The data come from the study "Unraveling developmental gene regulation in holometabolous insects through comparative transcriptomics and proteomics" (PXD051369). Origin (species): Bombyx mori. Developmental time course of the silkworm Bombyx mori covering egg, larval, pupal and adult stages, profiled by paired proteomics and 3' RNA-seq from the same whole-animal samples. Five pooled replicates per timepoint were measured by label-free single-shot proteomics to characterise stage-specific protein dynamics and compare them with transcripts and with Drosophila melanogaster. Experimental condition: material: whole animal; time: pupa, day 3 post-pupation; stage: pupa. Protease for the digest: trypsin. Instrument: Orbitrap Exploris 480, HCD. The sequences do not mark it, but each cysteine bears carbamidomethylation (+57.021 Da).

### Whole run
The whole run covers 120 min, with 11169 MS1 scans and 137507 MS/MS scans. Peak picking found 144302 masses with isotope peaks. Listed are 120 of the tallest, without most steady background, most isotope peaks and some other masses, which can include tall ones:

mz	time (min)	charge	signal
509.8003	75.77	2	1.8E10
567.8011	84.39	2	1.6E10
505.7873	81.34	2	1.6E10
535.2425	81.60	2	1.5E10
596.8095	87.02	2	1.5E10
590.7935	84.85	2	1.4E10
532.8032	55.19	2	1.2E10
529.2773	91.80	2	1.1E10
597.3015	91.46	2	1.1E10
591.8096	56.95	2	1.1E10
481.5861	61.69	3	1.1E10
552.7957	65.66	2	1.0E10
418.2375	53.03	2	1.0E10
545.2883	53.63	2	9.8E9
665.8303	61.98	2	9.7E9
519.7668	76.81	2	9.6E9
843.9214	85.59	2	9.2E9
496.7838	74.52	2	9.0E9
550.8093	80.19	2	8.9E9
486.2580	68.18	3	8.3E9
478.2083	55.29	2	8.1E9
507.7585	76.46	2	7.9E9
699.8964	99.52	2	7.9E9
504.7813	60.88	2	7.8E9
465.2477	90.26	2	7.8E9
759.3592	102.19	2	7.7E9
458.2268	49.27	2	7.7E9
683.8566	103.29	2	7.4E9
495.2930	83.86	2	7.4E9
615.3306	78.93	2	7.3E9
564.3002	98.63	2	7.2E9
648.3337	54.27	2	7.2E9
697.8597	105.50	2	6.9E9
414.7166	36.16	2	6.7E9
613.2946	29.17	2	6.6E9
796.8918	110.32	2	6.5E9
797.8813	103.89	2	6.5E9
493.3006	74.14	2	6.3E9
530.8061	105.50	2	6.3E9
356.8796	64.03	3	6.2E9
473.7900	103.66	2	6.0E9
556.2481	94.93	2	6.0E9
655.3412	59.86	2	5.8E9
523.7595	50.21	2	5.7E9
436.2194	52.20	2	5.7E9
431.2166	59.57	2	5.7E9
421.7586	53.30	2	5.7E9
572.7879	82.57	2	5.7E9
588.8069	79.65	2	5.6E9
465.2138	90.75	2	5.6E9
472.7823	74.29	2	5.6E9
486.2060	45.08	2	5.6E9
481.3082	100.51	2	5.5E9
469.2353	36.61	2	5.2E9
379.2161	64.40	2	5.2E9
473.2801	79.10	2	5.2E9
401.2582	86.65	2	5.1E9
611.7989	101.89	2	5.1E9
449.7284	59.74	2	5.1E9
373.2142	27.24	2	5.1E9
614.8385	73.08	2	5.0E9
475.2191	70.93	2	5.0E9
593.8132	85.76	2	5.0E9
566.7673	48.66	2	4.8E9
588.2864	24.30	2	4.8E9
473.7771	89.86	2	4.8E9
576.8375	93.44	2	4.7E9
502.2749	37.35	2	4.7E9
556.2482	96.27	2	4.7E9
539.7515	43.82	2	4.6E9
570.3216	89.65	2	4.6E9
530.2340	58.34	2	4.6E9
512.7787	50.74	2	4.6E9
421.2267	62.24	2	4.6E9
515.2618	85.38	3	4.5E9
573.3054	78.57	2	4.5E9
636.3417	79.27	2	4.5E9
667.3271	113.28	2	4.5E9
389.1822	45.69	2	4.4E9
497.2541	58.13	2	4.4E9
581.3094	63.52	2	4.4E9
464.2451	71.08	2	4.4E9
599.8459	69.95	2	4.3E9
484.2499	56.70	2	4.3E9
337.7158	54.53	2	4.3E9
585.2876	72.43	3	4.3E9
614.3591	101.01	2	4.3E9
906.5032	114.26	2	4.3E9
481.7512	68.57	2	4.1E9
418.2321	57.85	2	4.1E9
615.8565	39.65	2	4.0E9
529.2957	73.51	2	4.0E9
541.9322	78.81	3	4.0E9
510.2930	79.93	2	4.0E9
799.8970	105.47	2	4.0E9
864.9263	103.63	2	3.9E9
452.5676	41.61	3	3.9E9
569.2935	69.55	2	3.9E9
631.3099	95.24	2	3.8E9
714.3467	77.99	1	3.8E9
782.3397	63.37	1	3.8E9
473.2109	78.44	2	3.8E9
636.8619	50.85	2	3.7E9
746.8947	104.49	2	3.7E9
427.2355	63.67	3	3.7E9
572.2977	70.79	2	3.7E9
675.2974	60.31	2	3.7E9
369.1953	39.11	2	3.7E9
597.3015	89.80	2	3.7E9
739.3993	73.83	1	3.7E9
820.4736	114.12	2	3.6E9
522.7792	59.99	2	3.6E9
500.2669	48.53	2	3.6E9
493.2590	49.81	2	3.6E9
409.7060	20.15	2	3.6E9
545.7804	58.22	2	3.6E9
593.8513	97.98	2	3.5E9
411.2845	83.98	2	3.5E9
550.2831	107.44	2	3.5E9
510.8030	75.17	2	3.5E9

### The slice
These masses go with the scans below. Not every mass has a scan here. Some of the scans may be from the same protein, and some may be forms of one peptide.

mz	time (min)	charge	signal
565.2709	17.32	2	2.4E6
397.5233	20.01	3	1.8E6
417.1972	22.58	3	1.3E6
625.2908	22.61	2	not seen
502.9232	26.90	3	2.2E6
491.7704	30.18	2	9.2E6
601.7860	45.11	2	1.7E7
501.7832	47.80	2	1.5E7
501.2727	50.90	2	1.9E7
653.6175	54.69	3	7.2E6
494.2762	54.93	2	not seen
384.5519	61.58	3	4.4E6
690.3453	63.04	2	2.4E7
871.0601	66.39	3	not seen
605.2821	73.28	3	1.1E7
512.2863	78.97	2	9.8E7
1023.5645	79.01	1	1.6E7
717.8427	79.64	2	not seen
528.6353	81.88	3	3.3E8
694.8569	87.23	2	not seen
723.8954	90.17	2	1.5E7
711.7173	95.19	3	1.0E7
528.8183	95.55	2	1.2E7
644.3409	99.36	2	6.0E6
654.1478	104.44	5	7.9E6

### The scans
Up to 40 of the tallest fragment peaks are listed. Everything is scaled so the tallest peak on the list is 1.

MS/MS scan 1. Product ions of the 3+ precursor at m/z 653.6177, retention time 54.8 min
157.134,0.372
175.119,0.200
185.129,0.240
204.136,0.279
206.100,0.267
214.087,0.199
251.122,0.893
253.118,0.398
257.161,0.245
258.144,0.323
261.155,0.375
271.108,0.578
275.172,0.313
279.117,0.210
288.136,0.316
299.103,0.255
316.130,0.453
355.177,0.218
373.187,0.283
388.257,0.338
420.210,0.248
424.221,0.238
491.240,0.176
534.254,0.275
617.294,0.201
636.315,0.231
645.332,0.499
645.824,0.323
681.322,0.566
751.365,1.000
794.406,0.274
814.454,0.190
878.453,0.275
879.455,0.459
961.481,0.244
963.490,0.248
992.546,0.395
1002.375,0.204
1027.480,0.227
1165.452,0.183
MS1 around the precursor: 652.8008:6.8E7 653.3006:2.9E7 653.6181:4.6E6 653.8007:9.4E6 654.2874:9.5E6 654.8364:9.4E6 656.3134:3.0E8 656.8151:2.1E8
Best candidate: IATCHCDSGYLFNSEGK - 90%
Protein: TIL domain-containing protein (A0A8R1WIC0)
What each peak is:
204.136: y2
420.210: y4
534.254: y5
681.322: y6
794.406: y7
185.129: b2
1002.375: b9
1165.452: b10
157.134: a2

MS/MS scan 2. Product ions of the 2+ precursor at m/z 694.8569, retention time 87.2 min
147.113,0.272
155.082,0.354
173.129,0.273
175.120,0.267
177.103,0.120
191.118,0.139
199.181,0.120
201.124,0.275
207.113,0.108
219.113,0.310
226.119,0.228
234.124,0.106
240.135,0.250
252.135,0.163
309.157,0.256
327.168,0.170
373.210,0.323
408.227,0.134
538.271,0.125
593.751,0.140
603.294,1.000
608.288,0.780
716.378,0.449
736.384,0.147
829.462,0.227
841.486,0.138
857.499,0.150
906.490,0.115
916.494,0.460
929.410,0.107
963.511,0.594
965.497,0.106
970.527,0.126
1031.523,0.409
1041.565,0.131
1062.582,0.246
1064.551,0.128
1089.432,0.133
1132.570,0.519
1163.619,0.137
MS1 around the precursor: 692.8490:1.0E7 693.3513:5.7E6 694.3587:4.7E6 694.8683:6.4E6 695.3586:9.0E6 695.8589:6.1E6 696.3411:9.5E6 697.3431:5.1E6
Best candidate: unassigned

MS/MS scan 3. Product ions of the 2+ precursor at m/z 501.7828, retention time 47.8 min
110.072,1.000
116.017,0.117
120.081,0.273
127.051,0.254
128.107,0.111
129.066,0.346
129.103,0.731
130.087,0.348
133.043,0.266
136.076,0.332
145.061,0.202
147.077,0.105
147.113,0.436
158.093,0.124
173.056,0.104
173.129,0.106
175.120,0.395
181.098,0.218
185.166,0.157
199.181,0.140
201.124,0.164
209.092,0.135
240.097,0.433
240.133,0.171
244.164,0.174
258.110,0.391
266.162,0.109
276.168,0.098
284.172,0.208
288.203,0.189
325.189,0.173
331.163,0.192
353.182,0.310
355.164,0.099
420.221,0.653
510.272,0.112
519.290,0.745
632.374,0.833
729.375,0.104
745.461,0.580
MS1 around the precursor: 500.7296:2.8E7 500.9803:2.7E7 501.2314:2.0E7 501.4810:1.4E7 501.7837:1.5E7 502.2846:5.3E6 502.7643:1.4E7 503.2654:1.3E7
Best candidate: EQILVSASR - 99%
Protein: Cleavage stimulation factor 50 kDa subunit (A0A8R2AQI3)
What each peak is:
175.120: y1
420.221: y4
519.290: y5
632.374: y6
745.461: y7
258.110: b2
158.093: y1-17
240.097: b2-18
353.182: b3-18

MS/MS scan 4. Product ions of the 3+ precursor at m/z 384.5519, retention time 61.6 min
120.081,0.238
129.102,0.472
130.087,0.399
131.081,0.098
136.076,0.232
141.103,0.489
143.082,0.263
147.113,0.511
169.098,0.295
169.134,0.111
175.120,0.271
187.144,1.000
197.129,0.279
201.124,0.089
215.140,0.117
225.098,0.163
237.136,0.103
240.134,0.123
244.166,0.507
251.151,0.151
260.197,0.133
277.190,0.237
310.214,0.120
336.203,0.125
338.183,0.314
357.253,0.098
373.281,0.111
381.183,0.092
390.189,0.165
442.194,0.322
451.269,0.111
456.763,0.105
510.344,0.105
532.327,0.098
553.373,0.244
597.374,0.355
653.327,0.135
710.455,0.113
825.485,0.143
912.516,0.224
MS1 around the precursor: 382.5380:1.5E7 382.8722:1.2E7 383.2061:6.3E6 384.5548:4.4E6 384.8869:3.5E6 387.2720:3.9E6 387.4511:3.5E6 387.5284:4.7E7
Best candidate: PAASDISHLIK - 99%
Protein: Tetratricopeptide SHNi-TPR domain-containing protein (A0A8R2ALJ9)
What each peak is:
147.113: y1
260.197: y2
373.281: y3
187.144: y3^2+
510.344: y4
597.374: y5
710.455: y6
825.485: y7
912.516: y8
456.763: y8^2+
169.098: b2
240.134: b3
442.194: b5
390.189: b8^2+
129.102: y1-18
130.087: y1-17
381.183: b8-18^2+
141.103: a2
143.082: internal AA
201.124: internal IS
225.098: internal SH
251.151: internal HL
338.183: internal ISH
451.269: internal ISHL

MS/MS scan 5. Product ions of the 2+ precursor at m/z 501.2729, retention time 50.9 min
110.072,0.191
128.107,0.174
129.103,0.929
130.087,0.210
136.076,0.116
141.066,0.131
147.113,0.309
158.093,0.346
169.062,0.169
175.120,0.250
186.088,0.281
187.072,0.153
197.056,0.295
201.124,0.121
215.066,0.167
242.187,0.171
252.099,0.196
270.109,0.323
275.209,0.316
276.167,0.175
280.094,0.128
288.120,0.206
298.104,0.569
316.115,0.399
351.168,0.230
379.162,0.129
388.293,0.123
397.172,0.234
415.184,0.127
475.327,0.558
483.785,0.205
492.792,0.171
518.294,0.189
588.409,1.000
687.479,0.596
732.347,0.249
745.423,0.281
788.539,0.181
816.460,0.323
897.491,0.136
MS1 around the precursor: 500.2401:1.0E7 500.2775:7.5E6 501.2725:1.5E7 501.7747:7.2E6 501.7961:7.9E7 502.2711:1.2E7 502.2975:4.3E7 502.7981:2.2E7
Best candidate: NAANILETR - 99%
Protein: Tetratricopeptide SHNi-TPR domain-containing protein (A0A8R2ALJ9)
What each peak is:
175.120: y1
276.167: y2
518.294: y4
745.423: y6
816.460: y7
186.088: b2
169.062: b2-17
158.093: a2

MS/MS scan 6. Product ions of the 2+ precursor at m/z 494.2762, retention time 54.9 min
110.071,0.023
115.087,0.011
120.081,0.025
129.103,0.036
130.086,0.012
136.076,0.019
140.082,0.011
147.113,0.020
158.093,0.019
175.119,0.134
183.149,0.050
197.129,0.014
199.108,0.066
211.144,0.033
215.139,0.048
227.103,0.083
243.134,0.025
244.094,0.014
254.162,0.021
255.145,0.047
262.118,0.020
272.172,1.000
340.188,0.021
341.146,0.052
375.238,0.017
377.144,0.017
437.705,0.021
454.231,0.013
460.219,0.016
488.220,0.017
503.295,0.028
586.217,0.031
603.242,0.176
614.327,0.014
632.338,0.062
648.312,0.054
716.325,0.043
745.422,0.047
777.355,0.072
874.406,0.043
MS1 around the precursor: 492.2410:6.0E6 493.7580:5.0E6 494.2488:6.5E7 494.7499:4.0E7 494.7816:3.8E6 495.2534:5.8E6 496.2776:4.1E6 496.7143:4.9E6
Best candidate: ELIEQSLR - 90%
Protein: RUN and FYVE domain-containing protein 2 (A0A8R2C894)
What each peak is:
175.119: y1
375.238: y3
503.295: y4
632.338: y5
745.422: y6
243.134: b2
158.093: y1-17
614.327: y5-18
215.139: a2

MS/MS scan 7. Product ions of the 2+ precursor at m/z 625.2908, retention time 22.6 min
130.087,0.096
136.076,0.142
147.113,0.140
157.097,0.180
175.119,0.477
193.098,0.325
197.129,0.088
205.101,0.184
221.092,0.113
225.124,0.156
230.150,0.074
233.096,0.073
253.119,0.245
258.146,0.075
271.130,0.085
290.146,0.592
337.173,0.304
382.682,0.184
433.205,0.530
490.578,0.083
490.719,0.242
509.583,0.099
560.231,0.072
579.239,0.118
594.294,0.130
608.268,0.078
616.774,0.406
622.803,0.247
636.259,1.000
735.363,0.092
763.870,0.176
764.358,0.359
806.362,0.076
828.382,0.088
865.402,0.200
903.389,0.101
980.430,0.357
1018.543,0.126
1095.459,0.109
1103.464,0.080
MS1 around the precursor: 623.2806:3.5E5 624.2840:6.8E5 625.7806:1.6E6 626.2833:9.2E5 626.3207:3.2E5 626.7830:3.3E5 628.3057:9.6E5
Best candidate: VREMEEEAEK - 60%
Protein: RRM domain-containing protein (733078, A0A8R2GB93), if the peptide is right
What each peak is:
147.113: y1
903.389: b7
1103.464: b9
130.087: y1-17
258.146: y2-18
616.774: parent-17^2+

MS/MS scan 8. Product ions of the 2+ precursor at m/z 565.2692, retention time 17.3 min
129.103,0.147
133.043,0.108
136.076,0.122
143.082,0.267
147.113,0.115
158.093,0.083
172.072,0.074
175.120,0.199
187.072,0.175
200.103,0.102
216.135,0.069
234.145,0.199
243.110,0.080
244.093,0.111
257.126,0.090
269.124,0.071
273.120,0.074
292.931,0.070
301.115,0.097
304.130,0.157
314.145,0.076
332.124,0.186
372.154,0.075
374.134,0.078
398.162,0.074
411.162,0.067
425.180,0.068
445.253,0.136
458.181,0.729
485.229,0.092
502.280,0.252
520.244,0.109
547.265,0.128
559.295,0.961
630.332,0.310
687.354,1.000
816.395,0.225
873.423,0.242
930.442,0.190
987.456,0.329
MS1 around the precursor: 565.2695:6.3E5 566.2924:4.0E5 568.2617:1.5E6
Best candidate: AAGGGEGAGGGAAAR - 99%
Protein: Tetratricopeptide SHNi-TPR domain-containing protein (A0A8R2ALJ9)
What each peak is:
175.120: y1
445.253: y5
502.280: y6
559.295: y7
630.332: y8
687.354: y9
816.395: y10
873.423: y11
930.442: y12
987.456: y13
143.082: b2
200.103: b3
257.126: b4
314.145: b5
158.093: y1-17
485.229: y13-18^2+
425.180: b6-18
172.072: internal GGG
187.072: internal GE
243.110: internal AGGG
244.093: internal GGE
301.115: internal GGGE

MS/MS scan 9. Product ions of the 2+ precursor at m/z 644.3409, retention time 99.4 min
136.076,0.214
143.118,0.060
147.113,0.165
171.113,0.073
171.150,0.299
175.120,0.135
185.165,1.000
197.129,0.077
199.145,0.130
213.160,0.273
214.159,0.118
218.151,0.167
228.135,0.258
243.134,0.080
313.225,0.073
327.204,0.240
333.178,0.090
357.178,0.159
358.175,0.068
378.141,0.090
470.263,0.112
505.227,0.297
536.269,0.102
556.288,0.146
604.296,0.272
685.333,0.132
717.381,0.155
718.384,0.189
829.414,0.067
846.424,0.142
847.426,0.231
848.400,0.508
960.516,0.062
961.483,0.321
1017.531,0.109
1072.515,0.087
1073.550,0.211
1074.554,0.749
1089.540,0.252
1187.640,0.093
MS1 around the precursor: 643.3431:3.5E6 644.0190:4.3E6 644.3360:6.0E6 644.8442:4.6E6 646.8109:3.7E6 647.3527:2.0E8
Best candidate: VVQIYESFFR - 99%
Protein: Armadillo-like helical domain-containing protein (A0A8R2ALC4)
What each peak is:
175.120: y1
556.288: y4
685.333: y5
848.400: y6
961.483: y7
1089.540: y8
199.145: b2
327.204: b3
1072.515: y8-17
536.269: y8-18^2+
171.150: a2
136.076: immonium Y

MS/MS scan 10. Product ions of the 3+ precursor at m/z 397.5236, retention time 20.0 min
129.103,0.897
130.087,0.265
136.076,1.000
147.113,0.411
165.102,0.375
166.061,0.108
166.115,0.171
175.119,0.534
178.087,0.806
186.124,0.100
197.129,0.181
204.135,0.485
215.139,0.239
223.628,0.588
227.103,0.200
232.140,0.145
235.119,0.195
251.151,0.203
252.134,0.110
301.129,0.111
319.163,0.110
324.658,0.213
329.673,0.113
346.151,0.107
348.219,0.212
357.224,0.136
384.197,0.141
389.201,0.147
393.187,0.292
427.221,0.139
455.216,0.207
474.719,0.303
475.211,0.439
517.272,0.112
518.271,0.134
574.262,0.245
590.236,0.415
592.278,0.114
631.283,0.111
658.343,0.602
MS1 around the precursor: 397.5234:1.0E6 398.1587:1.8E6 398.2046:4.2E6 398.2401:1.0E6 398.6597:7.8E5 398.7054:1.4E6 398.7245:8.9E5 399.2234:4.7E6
Best candidate: ELYHSDDRR - 99%
Protein: Tetratricopeptide SHNi-TPR domain-containing protein (A0A8R2ALJ9)
What each peak is:
175.119: y1
166.115: y2^2+
223.628: y3^2+
324.658: y5^2+
393.187: y6^2+
474.719: y7^2+
631.283: y5-17
215.139: a2
136.076: immonium Y

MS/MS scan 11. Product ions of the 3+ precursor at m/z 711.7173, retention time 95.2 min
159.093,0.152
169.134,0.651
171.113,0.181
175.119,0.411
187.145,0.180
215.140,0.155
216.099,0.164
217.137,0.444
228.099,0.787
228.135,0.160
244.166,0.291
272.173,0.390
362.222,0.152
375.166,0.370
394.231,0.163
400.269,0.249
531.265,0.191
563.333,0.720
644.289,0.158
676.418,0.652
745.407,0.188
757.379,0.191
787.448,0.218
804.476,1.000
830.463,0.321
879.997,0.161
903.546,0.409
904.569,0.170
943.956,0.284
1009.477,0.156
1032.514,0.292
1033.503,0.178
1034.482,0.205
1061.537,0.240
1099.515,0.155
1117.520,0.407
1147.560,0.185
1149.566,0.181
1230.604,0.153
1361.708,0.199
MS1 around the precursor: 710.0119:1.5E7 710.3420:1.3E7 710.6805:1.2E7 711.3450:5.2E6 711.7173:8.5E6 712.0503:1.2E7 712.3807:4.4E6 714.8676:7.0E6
Best candidate: not identified

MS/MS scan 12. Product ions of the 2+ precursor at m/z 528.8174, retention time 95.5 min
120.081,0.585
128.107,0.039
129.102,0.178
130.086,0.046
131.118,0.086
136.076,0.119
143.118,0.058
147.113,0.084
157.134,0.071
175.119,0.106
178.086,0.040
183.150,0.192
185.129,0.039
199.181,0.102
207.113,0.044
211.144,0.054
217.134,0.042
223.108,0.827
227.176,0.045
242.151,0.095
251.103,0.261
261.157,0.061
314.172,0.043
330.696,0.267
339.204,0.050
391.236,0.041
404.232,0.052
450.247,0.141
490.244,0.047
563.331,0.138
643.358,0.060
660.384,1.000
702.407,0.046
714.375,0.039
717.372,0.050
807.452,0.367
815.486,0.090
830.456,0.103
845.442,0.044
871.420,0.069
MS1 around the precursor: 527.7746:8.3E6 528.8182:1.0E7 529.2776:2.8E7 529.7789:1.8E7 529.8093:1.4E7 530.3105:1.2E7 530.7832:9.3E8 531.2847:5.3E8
Best candidate: LQLAELLEK - 75% or LILNISMPR - 10%
Protein: RUN and FYVE domain-containing protein 2 (A0A8R2C894), if the peptide is right
What each peak is under the best match:
147.113: y1
702.407: y6
815.486: y7
242.151: b2
129.102: y1-18
130.086: y1-17
Likely interfering peptide: SYFPIQFR (2+), giving y1 175.119, b2 251.103, y3 450.247, y4 563.331, y5 660.384, y6 807.452

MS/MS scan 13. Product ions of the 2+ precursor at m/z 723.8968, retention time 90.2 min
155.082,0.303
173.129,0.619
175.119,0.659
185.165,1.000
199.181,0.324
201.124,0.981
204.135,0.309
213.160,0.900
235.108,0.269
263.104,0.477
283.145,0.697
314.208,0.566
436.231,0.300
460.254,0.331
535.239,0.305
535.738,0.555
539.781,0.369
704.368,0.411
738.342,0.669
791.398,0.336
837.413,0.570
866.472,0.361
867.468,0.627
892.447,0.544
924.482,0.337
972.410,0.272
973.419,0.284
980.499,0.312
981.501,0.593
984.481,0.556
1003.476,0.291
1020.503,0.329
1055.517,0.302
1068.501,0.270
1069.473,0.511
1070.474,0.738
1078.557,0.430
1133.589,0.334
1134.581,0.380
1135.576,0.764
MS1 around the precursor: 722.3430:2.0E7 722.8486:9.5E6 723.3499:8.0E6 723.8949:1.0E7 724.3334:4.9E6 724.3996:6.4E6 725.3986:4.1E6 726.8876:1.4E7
Best candidate: SLLLQTSPELSMK - 99%
Protein: BED-type domain-containing protein (A0A8R2AGI9)
What each peak is:
704.368: y6
791.398: y7
892.447: y8
1020.503: y9
1133.589: y10
201.124: b2
314.208: b3
1003.476: y9-17
173.129: a2

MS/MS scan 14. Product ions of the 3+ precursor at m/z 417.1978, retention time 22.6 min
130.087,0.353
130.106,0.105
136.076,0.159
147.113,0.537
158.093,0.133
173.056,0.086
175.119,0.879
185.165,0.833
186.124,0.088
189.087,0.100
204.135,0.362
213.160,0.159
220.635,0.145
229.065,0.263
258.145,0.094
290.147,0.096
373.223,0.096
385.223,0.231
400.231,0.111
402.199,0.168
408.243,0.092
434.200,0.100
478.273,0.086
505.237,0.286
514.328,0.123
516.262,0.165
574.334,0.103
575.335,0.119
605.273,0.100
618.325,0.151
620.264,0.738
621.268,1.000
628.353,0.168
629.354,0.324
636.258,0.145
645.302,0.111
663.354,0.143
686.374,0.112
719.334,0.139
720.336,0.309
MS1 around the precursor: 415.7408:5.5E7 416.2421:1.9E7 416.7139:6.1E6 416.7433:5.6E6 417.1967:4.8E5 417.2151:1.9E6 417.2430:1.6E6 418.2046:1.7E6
Best candidate: VREMEEEAEK - 90%
Protein: RRM domain-containing protein (733078, A0A8R2GB93)
What each peak is:
147.113: y1
605.273: y5
385.223: b3
516.262: b4
645.302: b5
130.087: y1-17
258.145: y2-18
Likely interfering peptide: IVDASGDR (2+), giving y1 175.119, b2 213.160, y2 290.147, y4 434.200, y5 505.237, y6 620.264, y7 719.334

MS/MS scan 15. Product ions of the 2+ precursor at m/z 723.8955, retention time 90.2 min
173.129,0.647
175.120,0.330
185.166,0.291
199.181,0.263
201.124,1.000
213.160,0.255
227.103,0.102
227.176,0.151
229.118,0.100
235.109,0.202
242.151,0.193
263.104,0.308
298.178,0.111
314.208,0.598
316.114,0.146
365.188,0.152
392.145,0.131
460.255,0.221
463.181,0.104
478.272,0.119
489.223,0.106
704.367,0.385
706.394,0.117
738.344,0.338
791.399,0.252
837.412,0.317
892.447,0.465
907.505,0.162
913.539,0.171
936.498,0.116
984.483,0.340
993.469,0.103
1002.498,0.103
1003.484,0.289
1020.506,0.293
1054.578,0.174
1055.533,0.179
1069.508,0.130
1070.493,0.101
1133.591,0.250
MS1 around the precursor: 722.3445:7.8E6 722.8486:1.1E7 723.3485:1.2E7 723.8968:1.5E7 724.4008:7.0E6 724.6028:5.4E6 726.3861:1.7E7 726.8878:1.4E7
The same precursor as scan 13 and at about the same time. Shared peaks include scan 13's b2, b3, y6, y7, y8, y9 and y10.
Best candidate: SLLLQTSPELSMK - 99%
Protein: BED-type domain-containing protein (A0A8R2AGI9)
What each peak is:
365.188: y3
478.272: y4
704.367: y6
791.399: y7
892.447: y8
1020.506: y9
1133.591: y10
201.124: b2
314.208: b3
1002.498: y9-18
1003.484: y9-17
173.129: a2
199.181: internal LL-28
227.103: internal PE
227.176: internal LL
242.151: internal LQ

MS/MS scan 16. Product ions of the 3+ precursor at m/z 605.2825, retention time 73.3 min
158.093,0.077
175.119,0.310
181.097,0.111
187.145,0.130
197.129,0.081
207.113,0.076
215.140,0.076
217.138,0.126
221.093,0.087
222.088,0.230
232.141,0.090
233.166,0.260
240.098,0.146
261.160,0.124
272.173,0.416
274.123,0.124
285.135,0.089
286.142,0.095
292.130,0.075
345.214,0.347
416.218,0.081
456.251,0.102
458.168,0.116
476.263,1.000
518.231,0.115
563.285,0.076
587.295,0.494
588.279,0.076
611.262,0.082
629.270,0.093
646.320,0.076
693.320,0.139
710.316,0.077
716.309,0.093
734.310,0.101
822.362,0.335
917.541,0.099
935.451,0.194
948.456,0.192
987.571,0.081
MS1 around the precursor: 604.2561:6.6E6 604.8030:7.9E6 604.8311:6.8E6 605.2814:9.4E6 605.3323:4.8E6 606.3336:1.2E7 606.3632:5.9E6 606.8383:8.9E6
Best candidate: unidentified

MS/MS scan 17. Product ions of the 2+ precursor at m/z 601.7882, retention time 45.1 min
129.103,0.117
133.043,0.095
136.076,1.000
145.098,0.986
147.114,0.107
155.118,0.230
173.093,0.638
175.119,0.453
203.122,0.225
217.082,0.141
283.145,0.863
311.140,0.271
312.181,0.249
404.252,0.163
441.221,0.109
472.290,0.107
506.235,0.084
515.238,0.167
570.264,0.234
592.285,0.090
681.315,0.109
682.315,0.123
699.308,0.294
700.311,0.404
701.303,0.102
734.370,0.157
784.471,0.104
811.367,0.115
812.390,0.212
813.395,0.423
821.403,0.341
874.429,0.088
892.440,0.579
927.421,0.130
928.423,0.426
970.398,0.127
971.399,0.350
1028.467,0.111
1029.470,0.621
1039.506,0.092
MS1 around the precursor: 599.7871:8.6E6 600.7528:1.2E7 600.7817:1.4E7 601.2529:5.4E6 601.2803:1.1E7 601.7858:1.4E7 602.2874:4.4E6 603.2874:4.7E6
Best candidate: YFASGSADGSIK - 99%
Protein: Cleavage stimulation factor 50 kDa subunit (A0A8R2AQI3)
What each peak is:
147.114: y1
404.252: y4
734.370: y8
821.403: y9
892.440: y10
1039.506: y11
311.140: b2
129.103: y1-18
874.429: y10-18
283.145: a2
136.076: immonium Y

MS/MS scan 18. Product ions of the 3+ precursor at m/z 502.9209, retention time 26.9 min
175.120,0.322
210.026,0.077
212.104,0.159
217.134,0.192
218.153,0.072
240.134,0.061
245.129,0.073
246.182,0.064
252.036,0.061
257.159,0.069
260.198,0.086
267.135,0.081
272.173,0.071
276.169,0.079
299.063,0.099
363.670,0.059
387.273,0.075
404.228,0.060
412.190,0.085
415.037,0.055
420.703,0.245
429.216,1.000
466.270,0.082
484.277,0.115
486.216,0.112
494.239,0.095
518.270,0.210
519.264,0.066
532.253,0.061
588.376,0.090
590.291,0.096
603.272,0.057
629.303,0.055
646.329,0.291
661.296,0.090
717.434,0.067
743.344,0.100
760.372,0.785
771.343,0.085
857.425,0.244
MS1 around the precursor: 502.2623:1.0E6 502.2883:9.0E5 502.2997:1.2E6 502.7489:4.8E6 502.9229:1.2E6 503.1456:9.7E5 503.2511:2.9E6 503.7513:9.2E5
Best candidate: VREM[+15.9949]EEEAEKLK - 90%
Protein: RRM domain-containing protein (733078, A0A8R2GB93)
What each peak is:
260.198: y2
588.376: y5
532.253: b4
661.296: b5

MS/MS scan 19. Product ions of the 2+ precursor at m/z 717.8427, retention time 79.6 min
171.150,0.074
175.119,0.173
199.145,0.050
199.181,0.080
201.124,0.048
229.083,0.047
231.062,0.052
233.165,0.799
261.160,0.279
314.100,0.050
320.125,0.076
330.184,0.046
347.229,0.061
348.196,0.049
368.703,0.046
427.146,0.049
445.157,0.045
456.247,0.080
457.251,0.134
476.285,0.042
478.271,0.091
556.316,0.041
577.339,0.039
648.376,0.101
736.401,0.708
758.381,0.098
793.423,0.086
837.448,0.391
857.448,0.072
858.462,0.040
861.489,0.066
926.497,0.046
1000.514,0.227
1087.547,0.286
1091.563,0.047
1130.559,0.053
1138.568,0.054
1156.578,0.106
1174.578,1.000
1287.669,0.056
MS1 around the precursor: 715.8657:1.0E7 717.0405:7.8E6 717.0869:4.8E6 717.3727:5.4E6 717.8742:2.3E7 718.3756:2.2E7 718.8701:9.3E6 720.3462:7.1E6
Best candidate: [+42.0106]-ADDTENVAVMTVK - 90%
Protein: U6 snRNA-associated Sm-like protein LSm3 (LSM3, Q1HPZ4)
What each peak is:
347.229: y3
478.271: y4
577.339: y5
648.376: y6
861.489: y8
229.083: b2
445.157: b4
427.146: b4-18
Likely interfering peptide: FLSSYTPYSTIR (2+), giving y1 175.119, b2 261.160, y4 476.285, y6 736.401, y7 837.448, y8 1000.514, y9 1087.547, y10 1174.578, y11 1287.669

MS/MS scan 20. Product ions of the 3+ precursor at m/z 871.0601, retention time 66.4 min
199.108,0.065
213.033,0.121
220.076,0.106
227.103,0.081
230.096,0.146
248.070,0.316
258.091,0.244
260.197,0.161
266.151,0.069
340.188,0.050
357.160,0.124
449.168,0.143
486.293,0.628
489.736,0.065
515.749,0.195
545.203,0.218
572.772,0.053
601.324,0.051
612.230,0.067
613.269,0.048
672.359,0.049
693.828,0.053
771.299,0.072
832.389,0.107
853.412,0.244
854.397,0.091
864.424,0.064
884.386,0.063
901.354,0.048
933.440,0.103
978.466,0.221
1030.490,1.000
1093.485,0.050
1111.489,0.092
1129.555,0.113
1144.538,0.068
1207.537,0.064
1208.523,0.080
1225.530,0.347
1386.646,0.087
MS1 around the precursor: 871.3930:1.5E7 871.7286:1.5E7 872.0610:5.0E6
Best candidate: SCPENAHTTLNPCVPTCADPELK - 99%
Protein: TIL domain-containing protein (A0A8R1WIC0)
What each peak is:
260.197: y2
486.293: y4
601.324: y5
672.359: y6
832.389: y7
933.440: y8
1030.490: y9
515.749: y9^2+
1129.555: y10
1386.646: y12
693.828: y12^2+
248.070: b2
1111.489: b10
1225.530: b11
613.269: b11^2+
1093.485: b10-18
220.076: a2
199.108: internal PT
227.103: internal PE
230.096: internal CP-28
258.091: internal CP
340.188: internal PEL
357.160: internal PCV
545.203: internal PTCAD

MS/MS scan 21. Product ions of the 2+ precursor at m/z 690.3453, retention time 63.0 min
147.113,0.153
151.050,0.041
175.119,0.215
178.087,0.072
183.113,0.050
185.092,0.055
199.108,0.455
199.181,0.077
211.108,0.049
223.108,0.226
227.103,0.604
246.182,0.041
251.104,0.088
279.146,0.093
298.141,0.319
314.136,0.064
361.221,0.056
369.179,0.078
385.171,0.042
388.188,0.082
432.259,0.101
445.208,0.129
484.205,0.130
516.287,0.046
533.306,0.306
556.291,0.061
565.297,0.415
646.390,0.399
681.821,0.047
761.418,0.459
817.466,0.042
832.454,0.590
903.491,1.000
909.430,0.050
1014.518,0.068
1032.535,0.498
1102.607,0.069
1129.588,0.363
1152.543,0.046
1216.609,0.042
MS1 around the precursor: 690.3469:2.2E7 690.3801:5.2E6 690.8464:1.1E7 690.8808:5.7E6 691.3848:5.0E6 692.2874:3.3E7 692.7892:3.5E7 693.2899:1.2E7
Best candidate: YSPEAADITASVR - 99%
Protein: RUN and FYVE domain-containing protein 2 (A0A8R2C894)
What each peak is:
175.119: y1
361.221: y3
432.259: y4
533.306: y5
646.390: y6
761.418: y7
832.454: y8
903.491: y9
1032.535: y10
1129.588: y11
565.297: y11^2+
251.104: b2
1014.518: y10-18
556.291: y11-18^2+
223.108: a2
185.092: internal SP
199.108: internal PE-28
227.103: internal PE
298.141: internal PEA
314.136: internal SPE
369.179: internal PEAA
385.171: internal SPEA
484.205: internal PEAAD

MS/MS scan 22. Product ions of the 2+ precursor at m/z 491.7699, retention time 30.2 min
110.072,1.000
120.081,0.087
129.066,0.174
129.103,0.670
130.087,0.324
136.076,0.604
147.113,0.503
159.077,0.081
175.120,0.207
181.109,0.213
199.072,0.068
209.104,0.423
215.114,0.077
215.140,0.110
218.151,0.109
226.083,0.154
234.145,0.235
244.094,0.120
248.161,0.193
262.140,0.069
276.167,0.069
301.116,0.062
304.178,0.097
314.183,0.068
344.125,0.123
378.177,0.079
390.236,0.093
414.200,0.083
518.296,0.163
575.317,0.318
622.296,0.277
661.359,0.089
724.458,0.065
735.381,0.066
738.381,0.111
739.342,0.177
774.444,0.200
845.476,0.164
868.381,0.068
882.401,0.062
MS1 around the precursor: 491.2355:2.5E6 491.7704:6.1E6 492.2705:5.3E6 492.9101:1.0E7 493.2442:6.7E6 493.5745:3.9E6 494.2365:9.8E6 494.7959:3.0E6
Best candidate: HALGQDITK - 99%
Protein: RUN and FYVE domain-containing protein 2 (A0A8R2C894)
What each peak is:
147.113: y1
248.161: y2
661.359: y6
774.444: y7
845.476: y8
209.104: b2
622.296: b6
735.381: b7
129.103: y1-18
130.087: y1-17
304.178: b3-18
181.109: a2
215.140: internal IT
244.094: internal QD
301.116: internal GQD
414.200: internal LGQD
110.072: immonium H

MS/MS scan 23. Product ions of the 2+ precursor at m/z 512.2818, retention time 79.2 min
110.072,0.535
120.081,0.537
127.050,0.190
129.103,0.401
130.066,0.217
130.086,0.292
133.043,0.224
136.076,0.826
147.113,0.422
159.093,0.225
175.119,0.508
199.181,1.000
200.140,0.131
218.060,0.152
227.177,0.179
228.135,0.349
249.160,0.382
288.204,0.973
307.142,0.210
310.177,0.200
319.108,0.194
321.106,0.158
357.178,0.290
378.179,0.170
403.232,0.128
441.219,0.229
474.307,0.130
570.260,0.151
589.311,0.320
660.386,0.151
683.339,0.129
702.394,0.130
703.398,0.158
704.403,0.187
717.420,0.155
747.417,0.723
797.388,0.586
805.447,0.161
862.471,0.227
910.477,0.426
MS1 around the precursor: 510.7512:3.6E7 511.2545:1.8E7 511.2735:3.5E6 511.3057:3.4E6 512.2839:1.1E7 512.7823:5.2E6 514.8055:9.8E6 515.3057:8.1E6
Best candidate: LINLEMYK - 99%
Protein: RUN and FYVE domain-containing protein 2 (A0A8R2C894)
What each peak is:
147.113: y1
310.177: y2
441.219: y3
570.260: y4
683.339: y5
797.388: y6
910.477: y7
227.177: b2
129.103: y1-18
130.086: y1-17
199.181: a2
357.178: internal NLE
136.076: immonium Y

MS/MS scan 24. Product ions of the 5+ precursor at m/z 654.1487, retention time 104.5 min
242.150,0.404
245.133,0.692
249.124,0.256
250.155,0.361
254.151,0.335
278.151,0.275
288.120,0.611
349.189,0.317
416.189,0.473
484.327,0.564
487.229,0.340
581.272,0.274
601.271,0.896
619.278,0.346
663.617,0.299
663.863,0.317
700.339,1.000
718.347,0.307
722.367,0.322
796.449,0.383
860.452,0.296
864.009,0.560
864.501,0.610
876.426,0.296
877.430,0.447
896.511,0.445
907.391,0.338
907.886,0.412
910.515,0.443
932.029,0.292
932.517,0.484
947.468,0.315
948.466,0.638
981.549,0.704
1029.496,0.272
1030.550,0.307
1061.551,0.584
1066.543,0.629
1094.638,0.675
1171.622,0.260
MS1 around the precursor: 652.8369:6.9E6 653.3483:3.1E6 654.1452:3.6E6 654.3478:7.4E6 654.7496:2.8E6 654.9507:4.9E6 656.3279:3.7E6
Best candidate: SITDAEPVLCVAFHPLGDHIIASTTHPVIR - 60%
Protein: Cleavage stimulation factor 50 kDa subunit (A0A8R2AQI3), if the peptide is right
What each peak is:
484.327: y4
910.515: y8
981.549: y9
1094.638: y10
932.517: y17^2+

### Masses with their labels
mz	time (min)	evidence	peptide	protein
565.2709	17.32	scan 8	AAGGGEGAGGGAAAR	Tetratricopeptide SHNi-TPR domain-containing protein (A0A8R2ALJ9)
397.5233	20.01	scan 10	ELYHSDDRR	Tetratricopeptide SHNi-TPR domain-containing protein (A0A8R2ALJ9)
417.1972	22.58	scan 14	VREMEEEAEK	RRM domain-containing protein (A0A8R2GB93)
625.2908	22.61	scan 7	VREMEEEAEK (uncertain)	RRM domain-containing protein (A0A8R2GB93), if the peptide is right
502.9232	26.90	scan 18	VREM[+15.9949]EEEAEKLK	RRM domain-containing protein (A0A8R2GB93)
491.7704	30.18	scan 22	HALGQDITK	RUN and FYVE domain-containing protein 2 (A0A8R2C894)
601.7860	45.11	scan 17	YFASGSADGSIK	Cleavage stimulation factor 50 kDa subunit (A0A8R2AQI3)
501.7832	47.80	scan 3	EQILVSASR	Cleavage stimulation factor 50 kDa subunit (A0A8R2AQI3)
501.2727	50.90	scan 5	NAANILETR	Tetratricopeptide SHNi-TPR domain-containing protein (A0A8R2ALJ9)
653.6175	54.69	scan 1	IATCHCDSGYLFNSEGK	TIL domain-containing protein (A0A8R1WIC0)
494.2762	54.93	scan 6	ELIEQSLR	RUN and FYVE domain-containing protein 2 (A0A8R2C894)
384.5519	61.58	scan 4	PAASDISHLIK	Tetratricopeptide SHNi-TPR domain-containing protein (A0A8R2ALJ9)
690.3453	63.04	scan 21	YSPEAADITASVR	RUN and FYVE domain-containing protein 2 (A0A8R2C894)
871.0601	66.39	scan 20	SCPENAHTTLNPCVPTCADPELK	TIL domain-containing protein (A0A8R1WIC0)
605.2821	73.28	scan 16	not assigned	-
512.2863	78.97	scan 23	LINLEMYK	RUN and FYVE domain-containing protein 2 (A0A8R2C894)
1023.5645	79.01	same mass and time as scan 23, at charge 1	LINLEMYK	RUN and FYVE domain-containing protein 2 (A0A8R2C894)
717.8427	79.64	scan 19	[+42.0106]-ADDTENVAVMTVK	LSM3
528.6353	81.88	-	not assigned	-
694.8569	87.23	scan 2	not assigned	-
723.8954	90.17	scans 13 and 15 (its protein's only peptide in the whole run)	SLLLQTSPELSMK	BED-type domain-containing protein (A0A8R2AGI9) (rests on one peptide)
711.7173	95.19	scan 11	not assigned	-
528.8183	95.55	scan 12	LQLAELLEK (uncertain)	RUN and FYVE domain-containing protein 2 (A0A8R2C894), if the peptide is right
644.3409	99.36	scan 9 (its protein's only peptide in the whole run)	VVQIYESFFR	Armadillo-like helical domain-containing protein (A0A8R2ALC4) (rests on one peptide)
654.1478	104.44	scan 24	SITDAEPVLCVAFHPLGDHIIASTTHPVIR (uncertain)	Cleavage stimulation factor 50 kDa subunit (A0A8R2AQI3), if the peptide is right

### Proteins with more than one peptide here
- Scans 1 and 20: 2 peptides of TIL domain-containing protein (A0A8R1WIC0). These scans cover residues 95-117 and 126-142 of its 149 residues.
- Scans 3 and 17: 2 peptides of Cleavage stimulation factor 50 kDa subunit (A0A8R2AQI3). These scans cover residues 188-196 and 279-290 of its 433 residues. Scan 24 may belong here too.
- Scans 4, 5, 8 and 10: 4 peptides of Tetratricopeptide SHNi-TPR domain-containing protein (A0A8R2ALJ9). These scans cover residues 200-214, 250-258, 285-293 and 379-389 of its 408 residues.
- Scans 6, 21, 22 and 23: 4 peptides of RUN and FYVE domain-containing protein 2 (A0A8R2C894). These scans cover residues 109-116, 166-178, 356-364 and 457-464 of its 693 residues. Scan 12 may belong here too.
- Scans 14 and 18: 2 peptides of RRM domain-containing protein (733078, A0A8R2GB93). These scans cover residues 51-62 of its 225 residues. Scan 7 may belong here too.